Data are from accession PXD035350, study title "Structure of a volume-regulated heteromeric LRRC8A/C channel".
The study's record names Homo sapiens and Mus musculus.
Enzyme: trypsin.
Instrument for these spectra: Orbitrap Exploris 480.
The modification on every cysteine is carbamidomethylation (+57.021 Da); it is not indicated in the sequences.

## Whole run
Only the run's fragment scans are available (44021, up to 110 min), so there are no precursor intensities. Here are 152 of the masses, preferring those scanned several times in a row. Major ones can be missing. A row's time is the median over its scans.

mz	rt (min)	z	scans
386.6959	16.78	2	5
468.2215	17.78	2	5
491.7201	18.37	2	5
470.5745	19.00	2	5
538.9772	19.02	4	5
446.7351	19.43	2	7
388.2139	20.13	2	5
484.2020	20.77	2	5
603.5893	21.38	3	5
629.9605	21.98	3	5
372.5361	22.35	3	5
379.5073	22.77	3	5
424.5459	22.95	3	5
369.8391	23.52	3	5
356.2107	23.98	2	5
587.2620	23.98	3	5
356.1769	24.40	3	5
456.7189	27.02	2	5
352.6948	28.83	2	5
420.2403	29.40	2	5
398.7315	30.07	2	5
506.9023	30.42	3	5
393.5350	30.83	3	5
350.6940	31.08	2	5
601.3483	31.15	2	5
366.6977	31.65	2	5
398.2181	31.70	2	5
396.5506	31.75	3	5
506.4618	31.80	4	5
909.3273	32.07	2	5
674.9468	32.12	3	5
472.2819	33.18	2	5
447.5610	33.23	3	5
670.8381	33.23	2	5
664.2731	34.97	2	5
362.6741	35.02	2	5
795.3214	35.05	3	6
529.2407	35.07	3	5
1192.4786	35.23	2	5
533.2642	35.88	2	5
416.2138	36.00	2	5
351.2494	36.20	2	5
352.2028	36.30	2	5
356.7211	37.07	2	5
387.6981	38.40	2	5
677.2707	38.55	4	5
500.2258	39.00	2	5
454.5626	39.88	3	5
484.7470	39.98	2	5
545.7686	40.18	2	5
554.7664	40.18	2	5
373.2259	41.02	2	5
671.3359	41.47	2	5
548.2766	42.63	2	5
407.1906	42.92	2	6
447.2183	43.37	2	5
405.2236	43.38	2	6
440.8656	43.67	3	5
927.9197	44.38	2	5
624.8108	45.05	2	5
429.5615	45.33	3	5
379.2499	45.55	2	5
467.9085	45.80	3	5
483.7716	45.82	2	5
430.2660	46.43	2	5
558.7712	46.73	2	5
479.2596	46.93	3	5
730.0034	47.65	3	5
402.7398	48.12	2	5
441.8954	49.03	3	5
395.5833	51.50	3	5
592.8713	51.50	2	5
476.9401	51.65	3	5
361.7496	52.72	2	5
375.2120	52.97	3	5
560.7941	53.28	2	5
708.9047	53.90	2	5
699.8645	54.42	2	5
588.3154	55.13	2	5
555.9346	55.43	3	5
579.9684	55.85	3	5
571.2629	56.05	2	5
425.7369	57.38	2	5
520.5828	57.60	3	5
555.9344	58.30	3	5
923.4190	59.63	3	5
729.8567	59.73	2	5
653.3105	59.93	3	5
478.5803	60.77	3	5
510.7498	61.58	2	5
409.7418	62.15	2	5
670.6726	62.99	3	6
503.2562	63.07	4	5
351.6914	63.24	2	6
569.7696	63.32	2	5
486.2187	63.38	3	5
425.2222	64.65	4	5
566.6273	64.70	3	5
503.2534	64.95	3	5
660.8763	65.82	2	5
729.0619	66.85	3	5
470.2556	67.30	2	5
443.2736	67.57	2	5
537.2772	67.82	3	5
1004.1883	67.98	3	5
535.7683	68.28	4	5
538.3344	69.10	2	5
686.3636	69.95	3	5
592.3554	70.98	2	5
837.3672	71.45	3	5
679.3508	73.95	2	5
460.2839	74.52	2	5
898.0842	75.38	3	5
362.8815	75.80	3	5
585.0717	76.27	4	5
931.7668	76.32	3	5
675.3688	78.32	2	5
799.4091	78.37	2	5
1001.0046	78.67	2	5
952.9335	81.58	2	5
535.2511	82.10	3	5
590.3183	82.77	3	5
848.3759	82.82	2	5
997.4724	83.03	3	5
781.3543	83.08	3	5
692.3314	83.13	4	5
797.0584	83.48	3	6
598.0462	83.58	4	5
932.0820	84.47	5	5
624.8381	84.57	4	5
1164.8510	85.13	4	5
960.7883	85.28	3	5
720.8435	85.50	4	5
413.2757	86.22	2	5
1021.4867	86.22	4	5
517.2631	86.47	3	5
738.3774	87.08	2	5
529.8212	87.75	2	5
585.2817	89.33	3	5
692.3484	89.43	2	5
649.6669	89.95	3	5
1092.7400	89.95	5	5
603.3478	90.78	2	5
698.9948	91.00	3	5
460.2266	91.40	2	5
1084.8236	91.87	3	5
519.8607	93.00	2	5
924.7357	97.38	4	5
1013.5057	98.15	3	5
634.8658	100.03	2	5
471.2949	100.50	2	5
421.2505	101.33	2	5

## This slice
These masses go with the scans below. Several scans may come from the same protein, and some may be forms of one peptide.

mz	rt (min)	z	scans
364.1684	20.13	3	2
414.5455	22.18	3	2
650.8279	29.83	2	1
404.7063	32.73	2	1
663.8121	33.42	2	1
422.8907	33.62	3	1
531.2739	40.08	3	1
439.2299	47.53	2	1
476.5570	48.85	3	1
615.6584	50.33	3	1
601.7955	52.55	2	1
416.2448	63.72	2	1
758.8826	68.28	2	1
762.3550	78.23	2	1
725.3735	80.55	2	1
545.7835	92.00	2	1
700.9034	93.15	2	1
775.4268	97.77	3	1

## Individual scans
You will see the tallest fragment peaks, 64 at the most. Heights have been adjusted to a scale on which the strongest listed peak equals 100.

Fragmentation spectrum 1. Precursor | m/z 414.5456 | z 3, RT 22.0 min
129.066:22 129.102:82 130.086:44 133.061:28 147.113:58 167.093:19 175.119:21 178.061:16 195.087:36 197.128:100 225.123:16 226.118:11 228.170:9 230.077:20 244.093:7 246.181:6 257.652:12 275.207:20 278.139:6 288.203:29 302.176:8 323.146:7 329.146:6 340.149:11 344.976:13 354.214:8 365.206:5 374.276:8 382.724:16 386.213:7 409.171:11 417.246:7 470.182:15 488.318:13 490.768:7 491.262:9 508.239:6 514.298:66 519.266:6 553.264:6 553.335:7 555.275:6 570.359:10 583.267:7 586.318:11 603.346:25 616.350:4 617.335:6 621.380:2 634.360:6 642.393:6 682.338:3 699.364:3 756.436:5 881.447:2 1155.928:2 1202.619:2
Annotated peaks: 175.12 (y1), 288.20 (y2), 417.25 (y3), 514.30 (y4), 257.65 (y4(2+)), 642.39 (y5), 756.44 (y6), 244.09 (b2), 490.77 (y8-H2O(2+)), 491.26 (y8-NH3(2+))
Best candidate: DQQNNKPEIR, 99%
Looks chimeric with: GHQM[Oxidation]LVK [z=2] - 147.11 (y1), 195.09 (b2), 246.18 (y2), 323.15 (b3), 470.18 (b4), 583.27 (b5), 634.36 (y5), 682.34 (b6)

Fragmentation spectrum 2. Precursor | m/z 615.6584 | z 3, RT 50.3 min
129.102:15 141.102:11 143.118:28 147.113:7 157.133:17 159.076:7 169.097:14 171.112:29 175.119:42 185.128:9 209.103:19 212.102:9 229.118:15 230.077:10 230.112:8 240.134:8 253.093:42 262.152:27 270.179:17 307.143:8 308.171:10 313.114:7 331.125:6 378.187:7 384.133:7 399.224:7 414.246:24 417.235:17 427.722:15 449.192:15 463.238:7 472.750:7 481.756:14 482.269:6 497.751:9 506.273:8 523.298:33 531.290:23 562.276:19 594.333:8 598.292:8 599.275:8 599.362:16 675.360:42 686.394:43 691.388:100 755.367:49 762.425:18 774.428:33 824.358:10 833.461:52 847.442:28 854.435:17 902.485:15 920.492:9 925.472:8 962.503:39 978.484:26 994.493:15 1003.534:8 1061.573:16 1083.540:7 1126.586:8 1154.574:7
Annotated peaks: 175.12 (y1), 523.30 (y5), 262.15 (y5(2+)), 594.33 (y6), 691.39 (y7), 762.43 (y8), 833.46 (y9), 417.24 (y9(2+)), 920.49 (y10), 482.27 (b4), 755.37 (b7), 378.19 (b7(2+)), 854.44 (b8), 427.72 (b8(2+)), 925.47 (b9), 463.24 (b9(2+)), 1083.54 (b11), 1154.57 (b12), 506.27 (y5-NH3), 902.49 (y10-H2O), 994.49 (b10-H2O), 497.75 (b10-H2O(2+)), 1126.59 (a12), 141.10 (internal AP-CO), 159.08 (internal AS), 169.10 (internal AP), 212.10 (internal ASA-H2O), 229.12 (internal EV), 230.11 (internal ASA), 240.13 (internal AAP)
Best candidate: LRPDGSEVASAAPAPGPPR, 99%
Looks chimeric with: GIVEFSGKPAAR [z=2] - 171.11 (b2), 270.18 (b3), 399.22 (b4), 414.25 (y4), 599.36 (y6), 686.39 (y7), 962.50 (y9), 1061.57 (y10)

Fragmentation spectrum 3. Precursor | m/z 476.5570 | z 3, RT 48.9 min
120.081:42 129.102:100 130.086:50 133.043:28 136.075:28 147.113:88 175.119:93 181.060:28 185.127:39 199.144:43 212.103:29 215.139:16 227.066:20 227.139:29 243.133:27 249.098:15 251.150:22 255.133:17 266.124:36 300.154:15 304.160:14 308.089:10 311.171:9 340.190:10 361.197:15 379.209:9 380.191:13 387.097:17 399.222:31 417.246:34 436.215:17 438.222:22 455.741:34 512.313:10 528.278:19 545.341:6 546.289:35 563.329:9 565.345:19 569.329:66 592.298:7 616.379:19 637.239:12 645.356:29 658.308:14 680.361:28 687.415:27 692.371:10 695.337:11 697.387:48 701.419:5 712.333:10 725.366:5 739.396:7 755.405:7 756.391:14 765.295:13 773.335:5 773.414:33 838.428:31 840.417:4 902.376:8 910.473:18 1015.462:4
Annotated peaks: 175.12 (y1), 304.16 (y2), 417.25 (y3), 546.29 (y4), 645.36 (y5), 773.41 (y6), 910.47 (y7), 455.74 (y7(2+)), 592.30 (y9(2+)), 528.28 (y4-H2O), 755.41 (y6-H2O), 756.39 (y6-NH3), 227.07 (b2-H2O), 387.10 (b3-H2O), 637.24 (b5-H2O), 765.30 (b6-H2O), 379.21 (internal IHQ), 133.04 (imm C(cam))
Best candidate: EDCIHQVELER, 99%

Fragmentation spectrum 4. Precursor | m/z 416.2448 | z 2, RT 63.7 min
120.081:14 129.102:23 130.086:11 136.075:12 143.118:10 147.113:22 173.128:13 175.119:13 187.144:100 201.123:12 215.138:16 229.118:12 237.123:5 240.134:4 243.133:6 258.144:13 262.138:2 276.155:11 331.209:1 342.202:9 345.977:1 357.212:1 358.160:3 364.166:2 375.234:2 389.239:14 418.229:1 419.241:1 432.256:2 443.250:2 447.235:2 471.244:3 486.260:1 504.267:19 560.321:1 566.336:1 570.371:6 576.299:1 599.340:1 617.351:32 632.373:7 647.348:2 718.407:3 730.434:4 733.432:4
Annotated peaks: 147.11 (y1), 276.16 (y2), 389.24 (y3), 504.27 (y4), 617.35 (y5), 730.43 (y6), 215.14 (b2), 443.25 (b4), 129.10 (y1-H2O), 130.09 (y1-NH3), 258.14 (y2-H2O), 486.26 (y4-H2O), 599.34 (y5-H2O), 187.14 (a2), 201.12 (internal ID-CO), 229.12 (internal ID), 243.13 (internal LE), 342.20 (internal LID), 358.16 (internal DLE), 471.24 (internal IDLE)
Best candidate: TLIDLEK, 75%; alternatively TILDIEK, 20%
The sequence fits with Ile and with Leu.
Looks chimeric with: KGNFILSAGVDK [z=3] - 262.14 (y2), 418.23 (y4), 447.24 (b4), 560.32 (b5), 576.30 (y6)

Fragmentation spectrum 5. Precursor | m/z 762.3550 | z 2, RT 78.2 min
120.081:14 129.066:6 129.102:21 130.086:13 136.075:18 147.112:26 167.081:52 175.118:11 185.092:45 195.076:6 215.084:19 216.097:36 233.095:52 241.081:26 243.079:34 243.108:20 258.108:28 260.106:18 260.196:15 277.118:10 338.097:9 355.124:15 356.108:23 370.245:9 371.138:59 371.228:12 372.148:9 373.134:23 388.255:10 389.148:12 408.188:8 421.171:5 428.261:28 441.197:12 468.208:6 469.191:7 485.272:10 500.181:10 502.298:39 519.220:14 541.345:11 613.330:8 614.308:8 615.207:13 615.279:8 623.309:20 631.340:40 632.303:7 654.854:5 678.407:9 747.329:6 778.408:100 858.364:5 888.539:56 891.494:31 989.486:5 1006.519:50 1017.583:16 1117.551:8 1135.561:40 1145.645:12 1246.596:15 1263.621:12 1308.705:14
Annotated peaks: 147.11 (y1), 260.20 (y2), 388.26 (y3), 502.30 (y4), 631.34 (y5), 778.41 (y6), 891.49 (y7), 1006.52 (y8), 1135.56 (y9), 1263.62 (y10), 389.15 (b3), 129.10 (y1-H2O), 130.09 (y1-NH3), 370.25 (y3-H2O), 371.23 (y3-NH3), 485.27 (y4-NH3), 613.33 (y5-H2O), 614.31 (y5-NH3), 989.49 (y8-NH3), 1117.55 (y9-H2O), 1246.60 (y10-NH3), 623.31 (y10-H2O(2+)), 243.08 (b2-H2O), 371.14 (b3-H2O), 500.18 (b4-H2O), 615.21 (b5-H2O), 233.10 (a2), 243.11 (internal NQ), 258.11 (internal QE), 260.11 (internal MQ), 277.12 (internal FE), 355.12 (internal QED-H2O), 372.15 (internal ENQ), 373.13 (internal QED), 519.22 (internal FENQ), 120.08 (imm F)
Best candidate: EMQEDIFENQLK, 99%

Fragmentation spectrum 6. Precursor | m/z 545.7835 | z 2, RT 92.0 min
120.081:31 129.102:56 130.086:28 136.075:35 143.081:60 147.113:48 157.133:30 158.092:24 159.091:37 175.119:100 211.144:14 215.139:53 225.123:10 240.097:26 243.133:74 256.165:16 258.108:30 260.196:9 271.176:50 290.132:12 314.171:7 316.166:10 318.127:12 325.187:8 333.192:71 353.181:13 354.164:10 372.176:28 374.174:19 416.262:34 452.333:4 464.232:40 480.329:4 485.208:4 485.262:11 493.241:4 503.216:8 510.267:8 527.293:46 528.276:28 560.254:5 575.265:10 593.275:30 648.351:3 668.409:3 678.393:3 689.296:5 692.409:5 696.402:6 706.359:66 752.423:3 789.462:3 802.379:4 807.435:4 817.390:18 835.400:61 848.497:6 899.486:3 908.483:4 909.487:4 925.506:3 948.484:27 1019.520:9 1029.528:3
Annotated peaks: 147.11 (y1), 333.19 (y2), 464.23 (y3), 593.28 (y4), 706.36 (y5), 835.40 (y6), 948.48 (y7), 1019.52 (y8), 510.27 (y8(2+)), 143.08 (b2), 256.17 (b3), 129.10 (y1-H2O), 130.09 (y1-NH3), 316.17 (y2-NH3), 575.27 (y4-H2O), 817.39 (y6-H2O), 314.17 (internal ALE), 354.16 (internal ELE-H2O), 372.18 (internal ELE), 374.17 (internal LEM), 485.26 (internal LELE), 503.22 (internal ELEM), 560.25 (internal LEMW), 159.09 (imm W)
Best candidate: AALELEMWK, 99%

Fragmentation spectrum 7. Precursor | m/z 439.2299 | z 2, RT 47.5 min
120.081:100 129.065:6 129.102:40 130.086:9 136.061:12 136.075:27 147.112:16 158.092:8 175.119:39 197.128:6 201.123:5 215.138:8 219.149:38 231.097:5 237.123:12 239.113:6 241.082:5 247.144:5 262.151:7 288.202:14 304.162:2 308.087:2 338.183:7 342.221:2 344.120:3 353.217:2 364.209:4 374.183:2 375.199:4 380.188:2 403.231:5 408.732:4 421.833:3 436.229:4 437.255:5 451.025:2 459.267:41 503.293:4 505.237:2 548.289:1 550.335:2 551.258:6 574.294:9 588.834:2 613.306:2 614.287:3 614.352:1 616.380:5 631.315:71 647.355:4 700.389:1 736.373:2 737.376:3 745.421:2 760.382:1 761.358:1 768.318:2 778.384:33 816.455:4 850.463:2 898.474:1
Annotated peaks: 175.12 (y1), 288.20 (y2), 459.27 (y4), 574.29 (y5), 631.32 (y6), 778.38 (y7), 247.14 (b2), 304.16 (b3), 158.09 (y1-NH3), 613.31 (y6-H2O), 614.29 (y6-NH3), 761.36 (y7-NH3), 219.15 (a2), 344.12 (internal GDGN), 120.08 (imm F)
Best candidate: VFGDGNLR, 99%
Looks chimeric with: EEEIAELKAER [z=3] - 375.20 (y3), 503.29 (y4), 616.38 (y5), 745.42 (y6), 816.46 (y7)

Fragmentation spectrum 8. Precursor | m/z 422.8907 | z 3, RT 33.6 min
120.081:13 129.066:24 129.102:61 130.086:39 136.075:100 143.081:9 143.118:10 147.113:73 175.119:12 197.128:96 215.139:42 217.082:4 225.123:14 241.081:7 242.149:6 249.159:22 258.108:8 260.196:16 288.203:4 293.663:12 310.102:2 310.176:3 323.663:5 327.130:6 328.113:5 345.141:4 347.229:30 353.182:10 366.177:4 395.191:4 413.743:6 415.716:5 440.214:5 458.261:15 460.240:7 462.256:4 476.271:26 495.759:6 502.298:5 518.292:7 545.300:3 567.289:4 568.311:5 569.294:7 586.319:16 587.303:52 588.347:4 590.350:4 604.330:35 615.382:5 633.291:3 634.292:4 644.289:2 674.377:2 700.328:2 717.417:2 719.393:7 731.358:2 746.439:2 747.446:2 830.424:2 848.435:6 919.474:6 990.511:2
Annotated peaks: 147.11 (y1), 347.23 (y3), 462.26 (y4), 590.35 (y5), 719.39 (y6), 848.44 (y7), 919.47 (y8), 460.24 (y8(2+)), 990.51 (y9), 495.76 (y9(2+)), 129.10 (y1-H2O), 130.09 (y1-NH3), 830.42 (y7-H2O), 415.72 (y7-H2O(2+)), 249.16 (a2), 136.08 (imm Y)
Best candidate: YLAAEEKDTVK, 99%

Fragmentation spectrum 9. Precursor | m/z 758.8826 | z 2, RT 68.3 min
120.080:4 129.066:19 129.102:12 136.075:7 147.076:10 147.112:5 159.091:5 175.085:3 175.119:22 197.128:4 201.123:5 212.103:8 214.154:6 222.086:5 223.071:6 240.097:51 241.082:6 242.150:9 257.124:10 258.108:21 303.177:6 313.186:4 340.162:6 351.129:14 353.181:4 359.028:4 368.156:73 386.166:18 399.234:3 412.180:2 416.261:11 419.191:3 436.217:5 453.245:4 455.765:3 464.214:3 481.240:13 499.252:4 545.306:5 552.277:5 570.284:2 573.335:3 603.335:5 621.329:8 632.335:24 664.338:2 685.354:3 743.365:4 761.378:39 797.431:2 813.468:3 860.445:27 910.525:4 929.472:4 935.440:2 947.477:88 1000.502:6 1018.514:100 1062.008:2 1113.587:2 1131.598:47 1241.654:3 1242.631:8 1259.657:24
Annotated peaks: 175.12 (y1), 303.18 (y2), 416.26 (y3), 545.31 (y4), 632.34 (y5), 761.38 (y6), 860.45 (y7), 947.48 (y8), 1018.51 (y9), 1131.60 (y10), 1259.66 (y11), 258.11 (b2), 386.17 (b3), 499.25 (b4), 570.28 (b5), 399.23 (y3-NH3), 743.37 (y6-H2O), 929.47 (y8-H2O), 1000.50 (y9-H2O), 1113.59 (y10-H2O), 1241.65 (y11-H2O), 1242.63 (y11-NH3), 621.33 (y11-H2O(2+)), 685.35 (y12-H2O(2+)), 240.10 (b2-H2O), 241.08 (b2-NH3), 368.16 (b3-H2O), 481.24 (b4-H2O), 552.28 (b5-H2O), 214.15 (internal QL-CO), 242.15 (internal QL), 257.12 (internal QQ), 313.19 (internal QLA)
Best candidate: EQQLASVESELQR, 99%

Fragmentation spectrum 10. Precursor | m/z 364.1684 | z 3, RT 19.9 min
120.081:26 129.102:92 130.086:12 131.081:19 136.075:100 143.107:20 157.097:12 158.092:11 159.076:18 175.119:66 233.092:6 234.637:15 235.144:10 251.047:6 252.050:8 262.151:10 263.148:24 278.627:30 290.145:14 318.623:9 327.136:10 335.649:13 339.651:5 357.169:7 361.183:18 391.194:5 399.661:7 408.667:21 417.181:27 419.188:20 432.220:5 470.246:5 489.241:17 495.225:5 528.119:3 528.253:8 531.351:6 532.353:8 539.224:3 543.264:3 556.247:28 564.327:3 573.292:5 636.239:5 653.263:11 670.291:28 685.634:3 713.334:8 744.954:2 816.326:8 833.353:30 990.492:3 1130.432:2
Annotated peaks: 175.12 (y1), 290.15 (y2), 419.19 (y3), 556.25 (y4), 278.63 (y4(2+)), 670.29 (y5), 335.65 (y5(2+)), 833.35 (y6), 417.18 (y6(2+)), 495.23 (y8(2+)), 159.08 (b2), 158.09 (y1-NH3), 539.22 (y4-NH3), 653.26 (y5-NH3), 327.14 (y5-NH3(2+)), 816.33 (y6-NH3), 408.67 (y6-NH3(2+)), 131.08 (a2), 129.10 (internal GV-CO), 157.10 (internal GV), 136.08 (imm Y)
Best candidate: TGVYNHEDR, 99%

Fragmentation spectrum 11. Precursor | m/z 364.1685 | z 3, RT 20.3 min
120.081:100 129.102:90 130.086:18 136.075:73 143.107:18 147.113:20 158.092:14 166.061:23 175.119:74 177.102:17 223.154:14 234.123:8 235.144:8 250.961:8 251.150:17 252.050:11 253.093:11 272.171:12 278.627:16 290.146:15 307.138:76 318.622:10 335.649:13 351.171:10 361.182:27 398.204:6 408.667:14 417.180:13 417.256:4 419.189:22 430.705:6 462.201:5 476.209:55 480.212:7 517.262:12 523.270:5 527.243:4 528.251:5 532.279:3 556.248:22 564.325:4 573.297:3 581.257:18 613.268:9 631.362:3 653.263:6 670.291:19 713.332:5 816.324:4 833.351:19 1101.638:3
Same precursor as scan 10 and at about the same time. The peaks in common include scan 10's y2, y3, y4, y4(2+), y5, y5(2+), y6 and y6(2+).
Annotated peaks: 175.12 (y1), 290.15 (y2), 419.19 (y3), 556.25 (y4), 278.63 (y4(2+)), 670.29 (y5), 335.65 (y5(2+)), 833.35 (y6), 417.18 (y6(2+)), 158.09 (y1-NH3), 653.26 (y5-NH3), 816.32 (y6-NH3), 408.67 (y6-NH3(2+)), 136.08 (imm Y)
Best candidate: TGVYNHEDR, 99%

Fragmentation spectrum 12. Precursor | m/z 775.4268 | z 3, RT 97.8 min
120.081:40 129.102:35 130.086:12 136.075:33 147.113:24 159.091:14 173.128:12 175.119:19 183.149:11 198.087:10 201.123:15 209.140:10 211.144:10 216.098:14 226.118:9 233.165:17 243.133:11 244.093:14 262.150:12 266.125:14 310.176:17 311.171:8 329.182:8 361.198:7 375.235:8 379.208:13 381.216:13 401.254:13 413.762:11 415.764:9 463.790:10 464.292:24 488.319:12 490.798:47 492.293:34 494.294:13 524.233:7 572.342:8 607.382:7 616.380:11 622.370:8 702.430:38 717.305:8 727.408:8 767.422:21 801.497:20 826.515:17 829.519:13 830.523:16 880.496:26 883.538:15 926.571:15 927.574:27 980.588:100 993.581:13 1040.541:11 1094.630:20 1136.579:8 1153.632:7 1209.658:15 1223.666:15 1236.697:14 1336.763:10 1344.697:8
Annotated peaks: 175.12 (y1), 262.15 (y2), 375.24 (y3), 488.32 (y4), 616.38 (y5), 826.52 (y7), 413.76 (y7(2+)), 883.54 (y8), 980.59 (y9), 490.80 (y9(2+)), 1209.66 (y12), 266.13 (b2), 379.21 (b3), 492.29 (b4), 702.43 (b6), 801.50 (b7), 401.25 (b7(2+)), 1344.70 (b14), 361.20 (b3-H2O), 244.09 (internal ADG)
Best candidate: HQLLPLVADGAGGDPGPLQLLSR, 99%

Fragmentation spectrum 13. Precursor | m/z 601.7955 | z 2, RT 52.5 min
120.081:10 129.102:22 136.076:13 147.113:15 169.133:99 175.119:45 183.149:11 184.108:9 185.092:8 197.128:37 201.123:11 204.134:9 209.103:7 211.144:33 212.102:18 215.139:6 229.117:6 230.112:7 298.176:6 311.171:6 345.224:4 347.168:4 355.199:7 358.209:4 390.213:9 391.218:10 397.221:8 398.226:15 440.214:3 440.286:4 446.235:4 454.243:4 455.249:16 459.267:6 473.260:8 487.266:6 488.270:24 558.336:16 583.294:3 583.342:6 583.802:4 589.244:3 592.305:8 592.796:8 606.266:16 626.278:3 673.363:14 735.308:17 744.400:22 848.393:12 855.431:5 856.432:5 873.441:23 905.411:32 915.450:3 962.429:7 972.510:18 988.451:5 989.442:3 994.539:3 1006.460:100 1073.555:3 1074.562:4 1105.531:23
Annotated peaks: 175.12 (y1), 347.17 (y3), 446.24 (y4), 606.27 (y5), 735.31 (y6), 848.39 (y7), 905.41 (y8), 1006.46 (y9), 1105.53 (y10), 197.13 (b2), 298.18 (b3), 355.20 (b4), 589.24 (y5-NH3), 988.45 (y9-H2O), 989.44 (y9-NH3), 169.13 (a2), 592.80 (p-H2O(2+)), 201.12 (internal VT)
Best candidate: PVTGLECVGDR, 99%

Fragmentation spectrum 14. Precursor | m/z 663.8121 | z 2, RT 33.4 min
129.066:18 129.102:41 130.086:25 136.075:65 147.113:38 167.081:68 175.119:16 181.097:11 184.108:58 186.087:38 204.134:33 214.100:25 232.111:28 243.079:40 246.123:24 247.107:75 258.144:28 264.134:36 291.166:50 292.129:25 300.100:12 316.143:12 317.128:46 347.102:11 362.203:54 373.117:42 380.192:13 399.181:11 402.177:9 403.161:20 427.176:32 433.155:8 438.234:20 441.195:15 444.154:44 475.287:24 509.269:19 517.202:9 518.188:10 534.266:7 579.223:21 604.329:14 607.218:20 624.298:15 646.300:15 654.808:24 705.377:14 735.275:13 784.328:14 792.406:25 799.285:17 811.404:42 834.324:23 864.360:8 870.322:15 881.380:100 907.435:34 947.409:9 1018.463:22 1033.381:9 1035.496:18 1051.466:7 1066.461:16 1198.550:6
Annotated peaks: 147.11 (y1), 204.13 (y2), 291.17 (y3), 362.20 (y4), 475.29 (y5), 604.33 (y6), 705.38 (y7), 792.41 (y8), 907.44 (y9), 1035.50 (y10), 1198.55 (y11), 292.13 (b2), 129.10 (y1-H2O), 130.09 (y1-NH3), 402.18 (b3-H2O), 403.16 (b3-NH3), 517.20 (b4-H2O), 518.19 (b4-NH3), 834.32 (b7-H2O), 947.41 (b8-H2O), 264.13 (a2), 654.81 (p-H2O(2+)), 433.16 (internal DSTE), 136.08 (imm Y)
Best candidate: QYQDSTEIASGK, 99%
Looks chimeric with: QMGQPCDAYQK [z=2] - 317.13 (b3), 438.23 (y3), 509.27 (y4), 624.30 (y5), 784.33 (y6), 881.38 (y7), 1066.46 (y9)

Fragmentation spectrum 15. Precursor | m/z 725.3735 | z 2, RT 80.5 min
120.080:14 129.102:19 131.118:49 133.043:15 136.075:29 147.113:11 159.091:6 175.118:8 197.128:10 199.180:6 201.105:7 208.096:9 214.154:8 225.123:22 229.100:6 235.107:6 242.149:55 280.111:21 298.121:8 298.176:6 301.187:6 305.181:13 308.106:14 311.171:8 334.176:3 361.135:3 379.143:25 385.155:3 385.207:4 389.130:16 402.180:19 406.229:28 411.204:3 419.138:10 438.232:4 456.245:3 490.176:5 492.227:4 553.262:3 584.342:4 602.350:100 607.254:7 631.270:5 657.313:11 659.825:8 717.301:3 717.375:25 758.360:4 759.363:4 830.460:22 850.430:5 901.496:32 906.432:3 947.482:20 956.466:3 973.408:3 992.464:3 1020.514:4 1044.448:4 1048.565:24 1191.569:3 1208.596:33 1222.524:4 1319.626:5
Annotated peaks: 147.11 (y1), 305.18 (y3), 406.23 (y4), 602.35 (y6), 717.38 (y7), 830.46 (y8), 901.50 (y9), 1048.57 (y10), 1208.60 (y11), 242.15 (b2), 402.18 (b3), 129.10 (y1-H2O), 584.34 (y6-H2O), 1191.57 (y11-NH3), 1319.63 (y12-NH3), 659.83 (y12-H2O(2+)), 225.12 (b2-NH3), 385.16 (b3-NH3), 214.15 (a2), 197.13 (internal PV), 280.11 (internal CF-CO), 298.18 (internal PVT), 308.11 (internal CF), 379.14 (internal CFA), 385.21 (internal PVTS), 456.25 (internal PVTSA), 492.23 (internal CFAL), 120.08 (imm F), 133.04 (imm C(cam))
Best candidate: LQCFALDPVTSAK, 99%

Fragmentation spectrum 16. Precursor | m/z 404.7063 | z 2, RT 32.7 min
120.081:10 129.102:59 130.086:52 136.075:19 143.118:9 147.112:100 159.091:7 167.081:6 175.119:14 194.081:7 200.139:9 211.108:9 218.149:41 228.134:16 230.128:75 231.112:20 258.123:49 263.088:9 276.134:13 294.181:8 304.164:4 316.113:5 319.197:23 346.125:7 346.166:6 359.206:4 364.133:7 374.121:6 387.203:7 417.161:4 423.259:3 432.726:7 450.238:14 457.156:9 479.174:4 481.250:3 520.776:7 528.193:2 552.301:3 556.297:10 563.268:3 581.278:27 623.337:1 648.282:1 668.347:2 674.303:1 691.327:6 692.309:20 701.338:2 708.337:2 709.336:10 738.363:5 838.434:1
Annotated peaks: 147.11 (y1), 218.15 (y2), 319.20 (y3), 450.24 (y4), 581.28 (y5), 709.34 (y6), 228.13 (b2), 129.10 (y1-H2O), 130.09 (y1-NH3), 563.27 (y5-H2O), 691.33 (y6-H2O), 692.31 (y6-NH3), 346.17 (y6-H2O(2+)), 211.11 (b2-NH3), 200.14 (a2), 263.09 (internal MM), 346.13 (internal MMT-H2O), 364.13 (internal MMT)
Best candidate: VQMMTAK, 99%

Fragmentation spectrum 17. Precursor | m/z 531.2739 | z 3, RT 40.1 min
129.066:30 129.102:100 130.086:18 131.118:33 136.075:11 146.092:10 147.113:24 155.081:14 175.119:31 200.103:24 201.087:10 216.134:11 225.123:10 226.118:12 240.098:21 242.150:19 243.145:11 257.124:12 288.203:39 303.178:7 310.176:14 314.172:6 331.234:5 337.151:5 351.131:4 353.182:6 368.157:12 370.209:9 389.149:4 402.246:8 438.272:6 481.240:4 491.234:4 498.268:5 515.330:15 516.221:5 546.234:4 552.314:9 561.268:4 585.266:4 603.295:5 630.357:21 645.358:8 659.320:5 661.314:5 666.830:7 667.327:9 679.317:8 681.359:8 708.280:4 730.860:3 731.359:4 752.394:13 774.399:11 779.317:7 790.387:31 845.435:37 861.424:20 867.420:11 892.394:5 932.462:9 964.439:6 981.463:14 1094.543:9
Annotated peaks: 147.11 (y1), 310.18 (y2), 438.27 (y3), 552.31 (y4), 681.36 (y5), 752.39 (y6), 867.42 (y7), 981.46 (y8), 491.23 (y8(2+)), 1094.54 (y9), 242.15 (b2), 370.21 (b3), 498.27 (b4), 129.10 (y1-H2O), 130.09 (y1-NH3), 964.44 (y8-NH3), 603.30 (y10-NH3(2+)), 666.83 (y11-H2O(2+)), 667.33 (y11-NH3(2+)), 730.86 (y12-H2O(2+)), 225.12 (b2-NH3), 353.18 (b3-NH3), 481.24 (b4-NH3), 136.08 (imm Y), 731.36 (y12-H2O(2+) M+1)
Best candidate: LQQQLNDAENKYK, 99%

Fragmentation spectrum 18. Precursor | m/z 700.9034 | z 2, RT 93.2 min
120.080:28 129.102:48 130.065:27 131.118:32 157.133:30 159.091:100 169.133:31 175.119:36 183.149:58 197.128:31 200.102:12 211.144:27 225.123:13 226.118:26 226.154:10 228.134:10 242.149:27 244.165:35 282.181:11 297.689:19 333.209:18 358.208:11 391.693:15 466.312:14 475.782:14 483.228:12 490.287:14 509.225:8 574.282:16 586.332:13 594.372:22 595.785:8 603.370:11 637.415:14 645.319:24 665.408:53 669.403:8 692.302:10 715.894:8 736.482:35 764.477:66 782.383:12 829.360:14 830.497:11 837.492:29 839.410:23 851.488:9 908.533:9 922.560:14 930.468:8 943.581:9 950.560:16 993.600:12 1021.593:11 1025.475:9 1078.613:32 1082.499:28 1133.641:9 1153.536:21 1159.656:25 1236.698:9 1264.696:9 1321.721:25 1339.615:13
Annotated peaks: 490.29 (y4), 603.37 (y5), 830.50 (y7), 943.58 (y8), 1159.66 (y10), 242.15 (b2), 129.10 (y1-H2O), 225.12 (b2-NH3)
Best candidate: LQSEINLLTLEK, 90%
Looks chimeric with: RIPVQAVWAGWGHASENPK [z=3] - 244.17 (y2), 358.21 (y3), 466.31 (b4), 574.28 (y5), 594.37 (b5), 645.32 (y6), 665.41 (b6), 764.48 (b7), 782.38 (y7), 950.56 (b8), 1021.59 (b9), 1025.48 (y9), 1078.61 (b10), 1082.50 (y10), 1153.54 (y11), 1264.70 (b11), 1321.72 (b12), 1339.62 (y12)

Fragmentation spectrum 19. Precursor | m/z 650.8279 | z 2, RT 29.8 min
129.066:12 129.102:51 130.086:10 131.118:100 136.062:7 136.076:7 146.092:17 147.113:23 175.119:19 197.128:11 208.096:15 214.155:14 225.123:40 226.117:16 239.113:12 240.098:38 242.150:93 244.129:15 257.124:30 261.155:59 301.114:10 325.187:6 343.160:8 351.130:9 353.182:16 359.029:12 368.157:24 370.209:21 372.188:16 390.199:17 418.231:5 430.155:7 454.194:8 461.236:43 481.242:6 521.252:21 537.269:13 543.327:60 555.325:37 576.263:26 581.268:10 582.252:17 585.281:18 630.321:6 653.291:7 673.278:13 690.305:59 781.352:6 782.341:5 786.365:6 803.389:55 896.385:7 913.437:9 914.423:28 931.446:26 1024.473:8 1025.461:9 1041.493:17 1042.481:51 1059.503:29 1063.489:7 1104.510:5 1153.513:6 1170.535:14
Compared with scan 17, this peptide measures about 291.16 Da lighter. Recurring here: scan 17's b2, b3 and y1. Shifted by that mass: scan 17's y4 to 261.16 (y2 here), y5 to 390.20 (y3 here), y6 to 461.24 (y4 here), y7 to 576.26 (y5 here), y8 to 690.31 (y6 here).
Annotated peaks: 147.11 (y1), 261.16 (y2), 390.20 (y3), 461.24 (y4), 576.26 (y5), 690.31 (y6), 803.39 (y7), 931.45 (y8), 1059.50 (y9), 242.15 (b2), 370.21 (b3), 129.10 (y1-H2O), 130.09 (y1-NH3), 244.13 (y2-NH3), 372.19 (y3-H2O), 673.28 (y6-NH3), 786.37 (y7-NH3), 913.44 (y8-H2O), 914.42 (y8-NH3), 1041.49 (y9-H2O), 1042.48 (y9-NH3), 521.25 (y9-H2O(2+)), 1170.54 (y10-NH3), 585.28 (y10-H2O(2+)), 225.12 (b2-NH3), 353.18 (b3-NH3), 481.24 (b4-NH3), 214.16 (a2), 257.12 (internal QQ), 301.11 (internal NDA), 343.16 (internal LND), 430.16 (internal NDAE)
Best candidate: LQQQLNDAENK, 99%

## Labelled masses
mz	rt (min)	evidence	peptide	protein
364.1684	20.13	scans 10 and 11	TGVYNHEDR	CEP120
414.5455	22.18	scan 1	DQQNNKPEIR	CEP120
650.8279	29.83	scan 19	LQQQLNDAENK	CEP120
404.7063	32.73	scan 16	VQMMTAK	CALM1
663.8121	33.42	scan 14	QYQDSTEIASGK	CEP120
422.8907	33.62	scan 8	YLAAEEKDTVK	CEP120
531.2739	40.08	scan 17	LQQQLNDAENKYK	CEP120
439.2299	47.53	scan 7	VFGDGNLR	MIB2
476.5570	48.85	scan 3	EDCIHQVELER	CEP120
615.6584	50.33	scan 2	LRPDGSEVASAAPAPGPPR	MIB2
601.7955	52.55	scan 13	PVTGLECVGDR	WDR6
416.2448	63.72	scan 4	TLIDLEK (I or L uncertain)	CEP120 (or a close relative)
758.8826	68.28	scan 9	EQQLASVESELQR	CEP120
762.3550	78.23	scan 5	EMQEDIFENQLK	CEP120
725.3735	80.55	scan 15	LQCFALDPVTSAK	CEP120
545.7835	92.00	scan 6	AALELEMWK	CEP120
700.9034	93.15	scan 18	LQSEINLLTLEK	CEP120
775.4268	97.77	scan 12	HQLLPLVADGAGGDPGPLQLLSR	MIB2

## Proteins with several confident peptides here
- Scans 1, 3, 4, 5, 6, 8, 9, 10, 11, 14, 15, 17, 18 and 19: 13 peptides of Centrosomal protein of 120 kDa (CEP120, Q8N960). These scans cover residues 77-89, 653-673, 715-721, 723-735, 760-770, 783-795, 806-827, 884-894, 917-928 and 958-966 of its 986 residues. 1 of the peptides could also come from a close relative.
- Scans 2, 7 and 12: 3 peptides of E3 ubiquitin-protein ligase MIB2 (MIB2, Q96AX9). These scans cover residues 370-377, 712-734 and 874-892 of its 955 residues.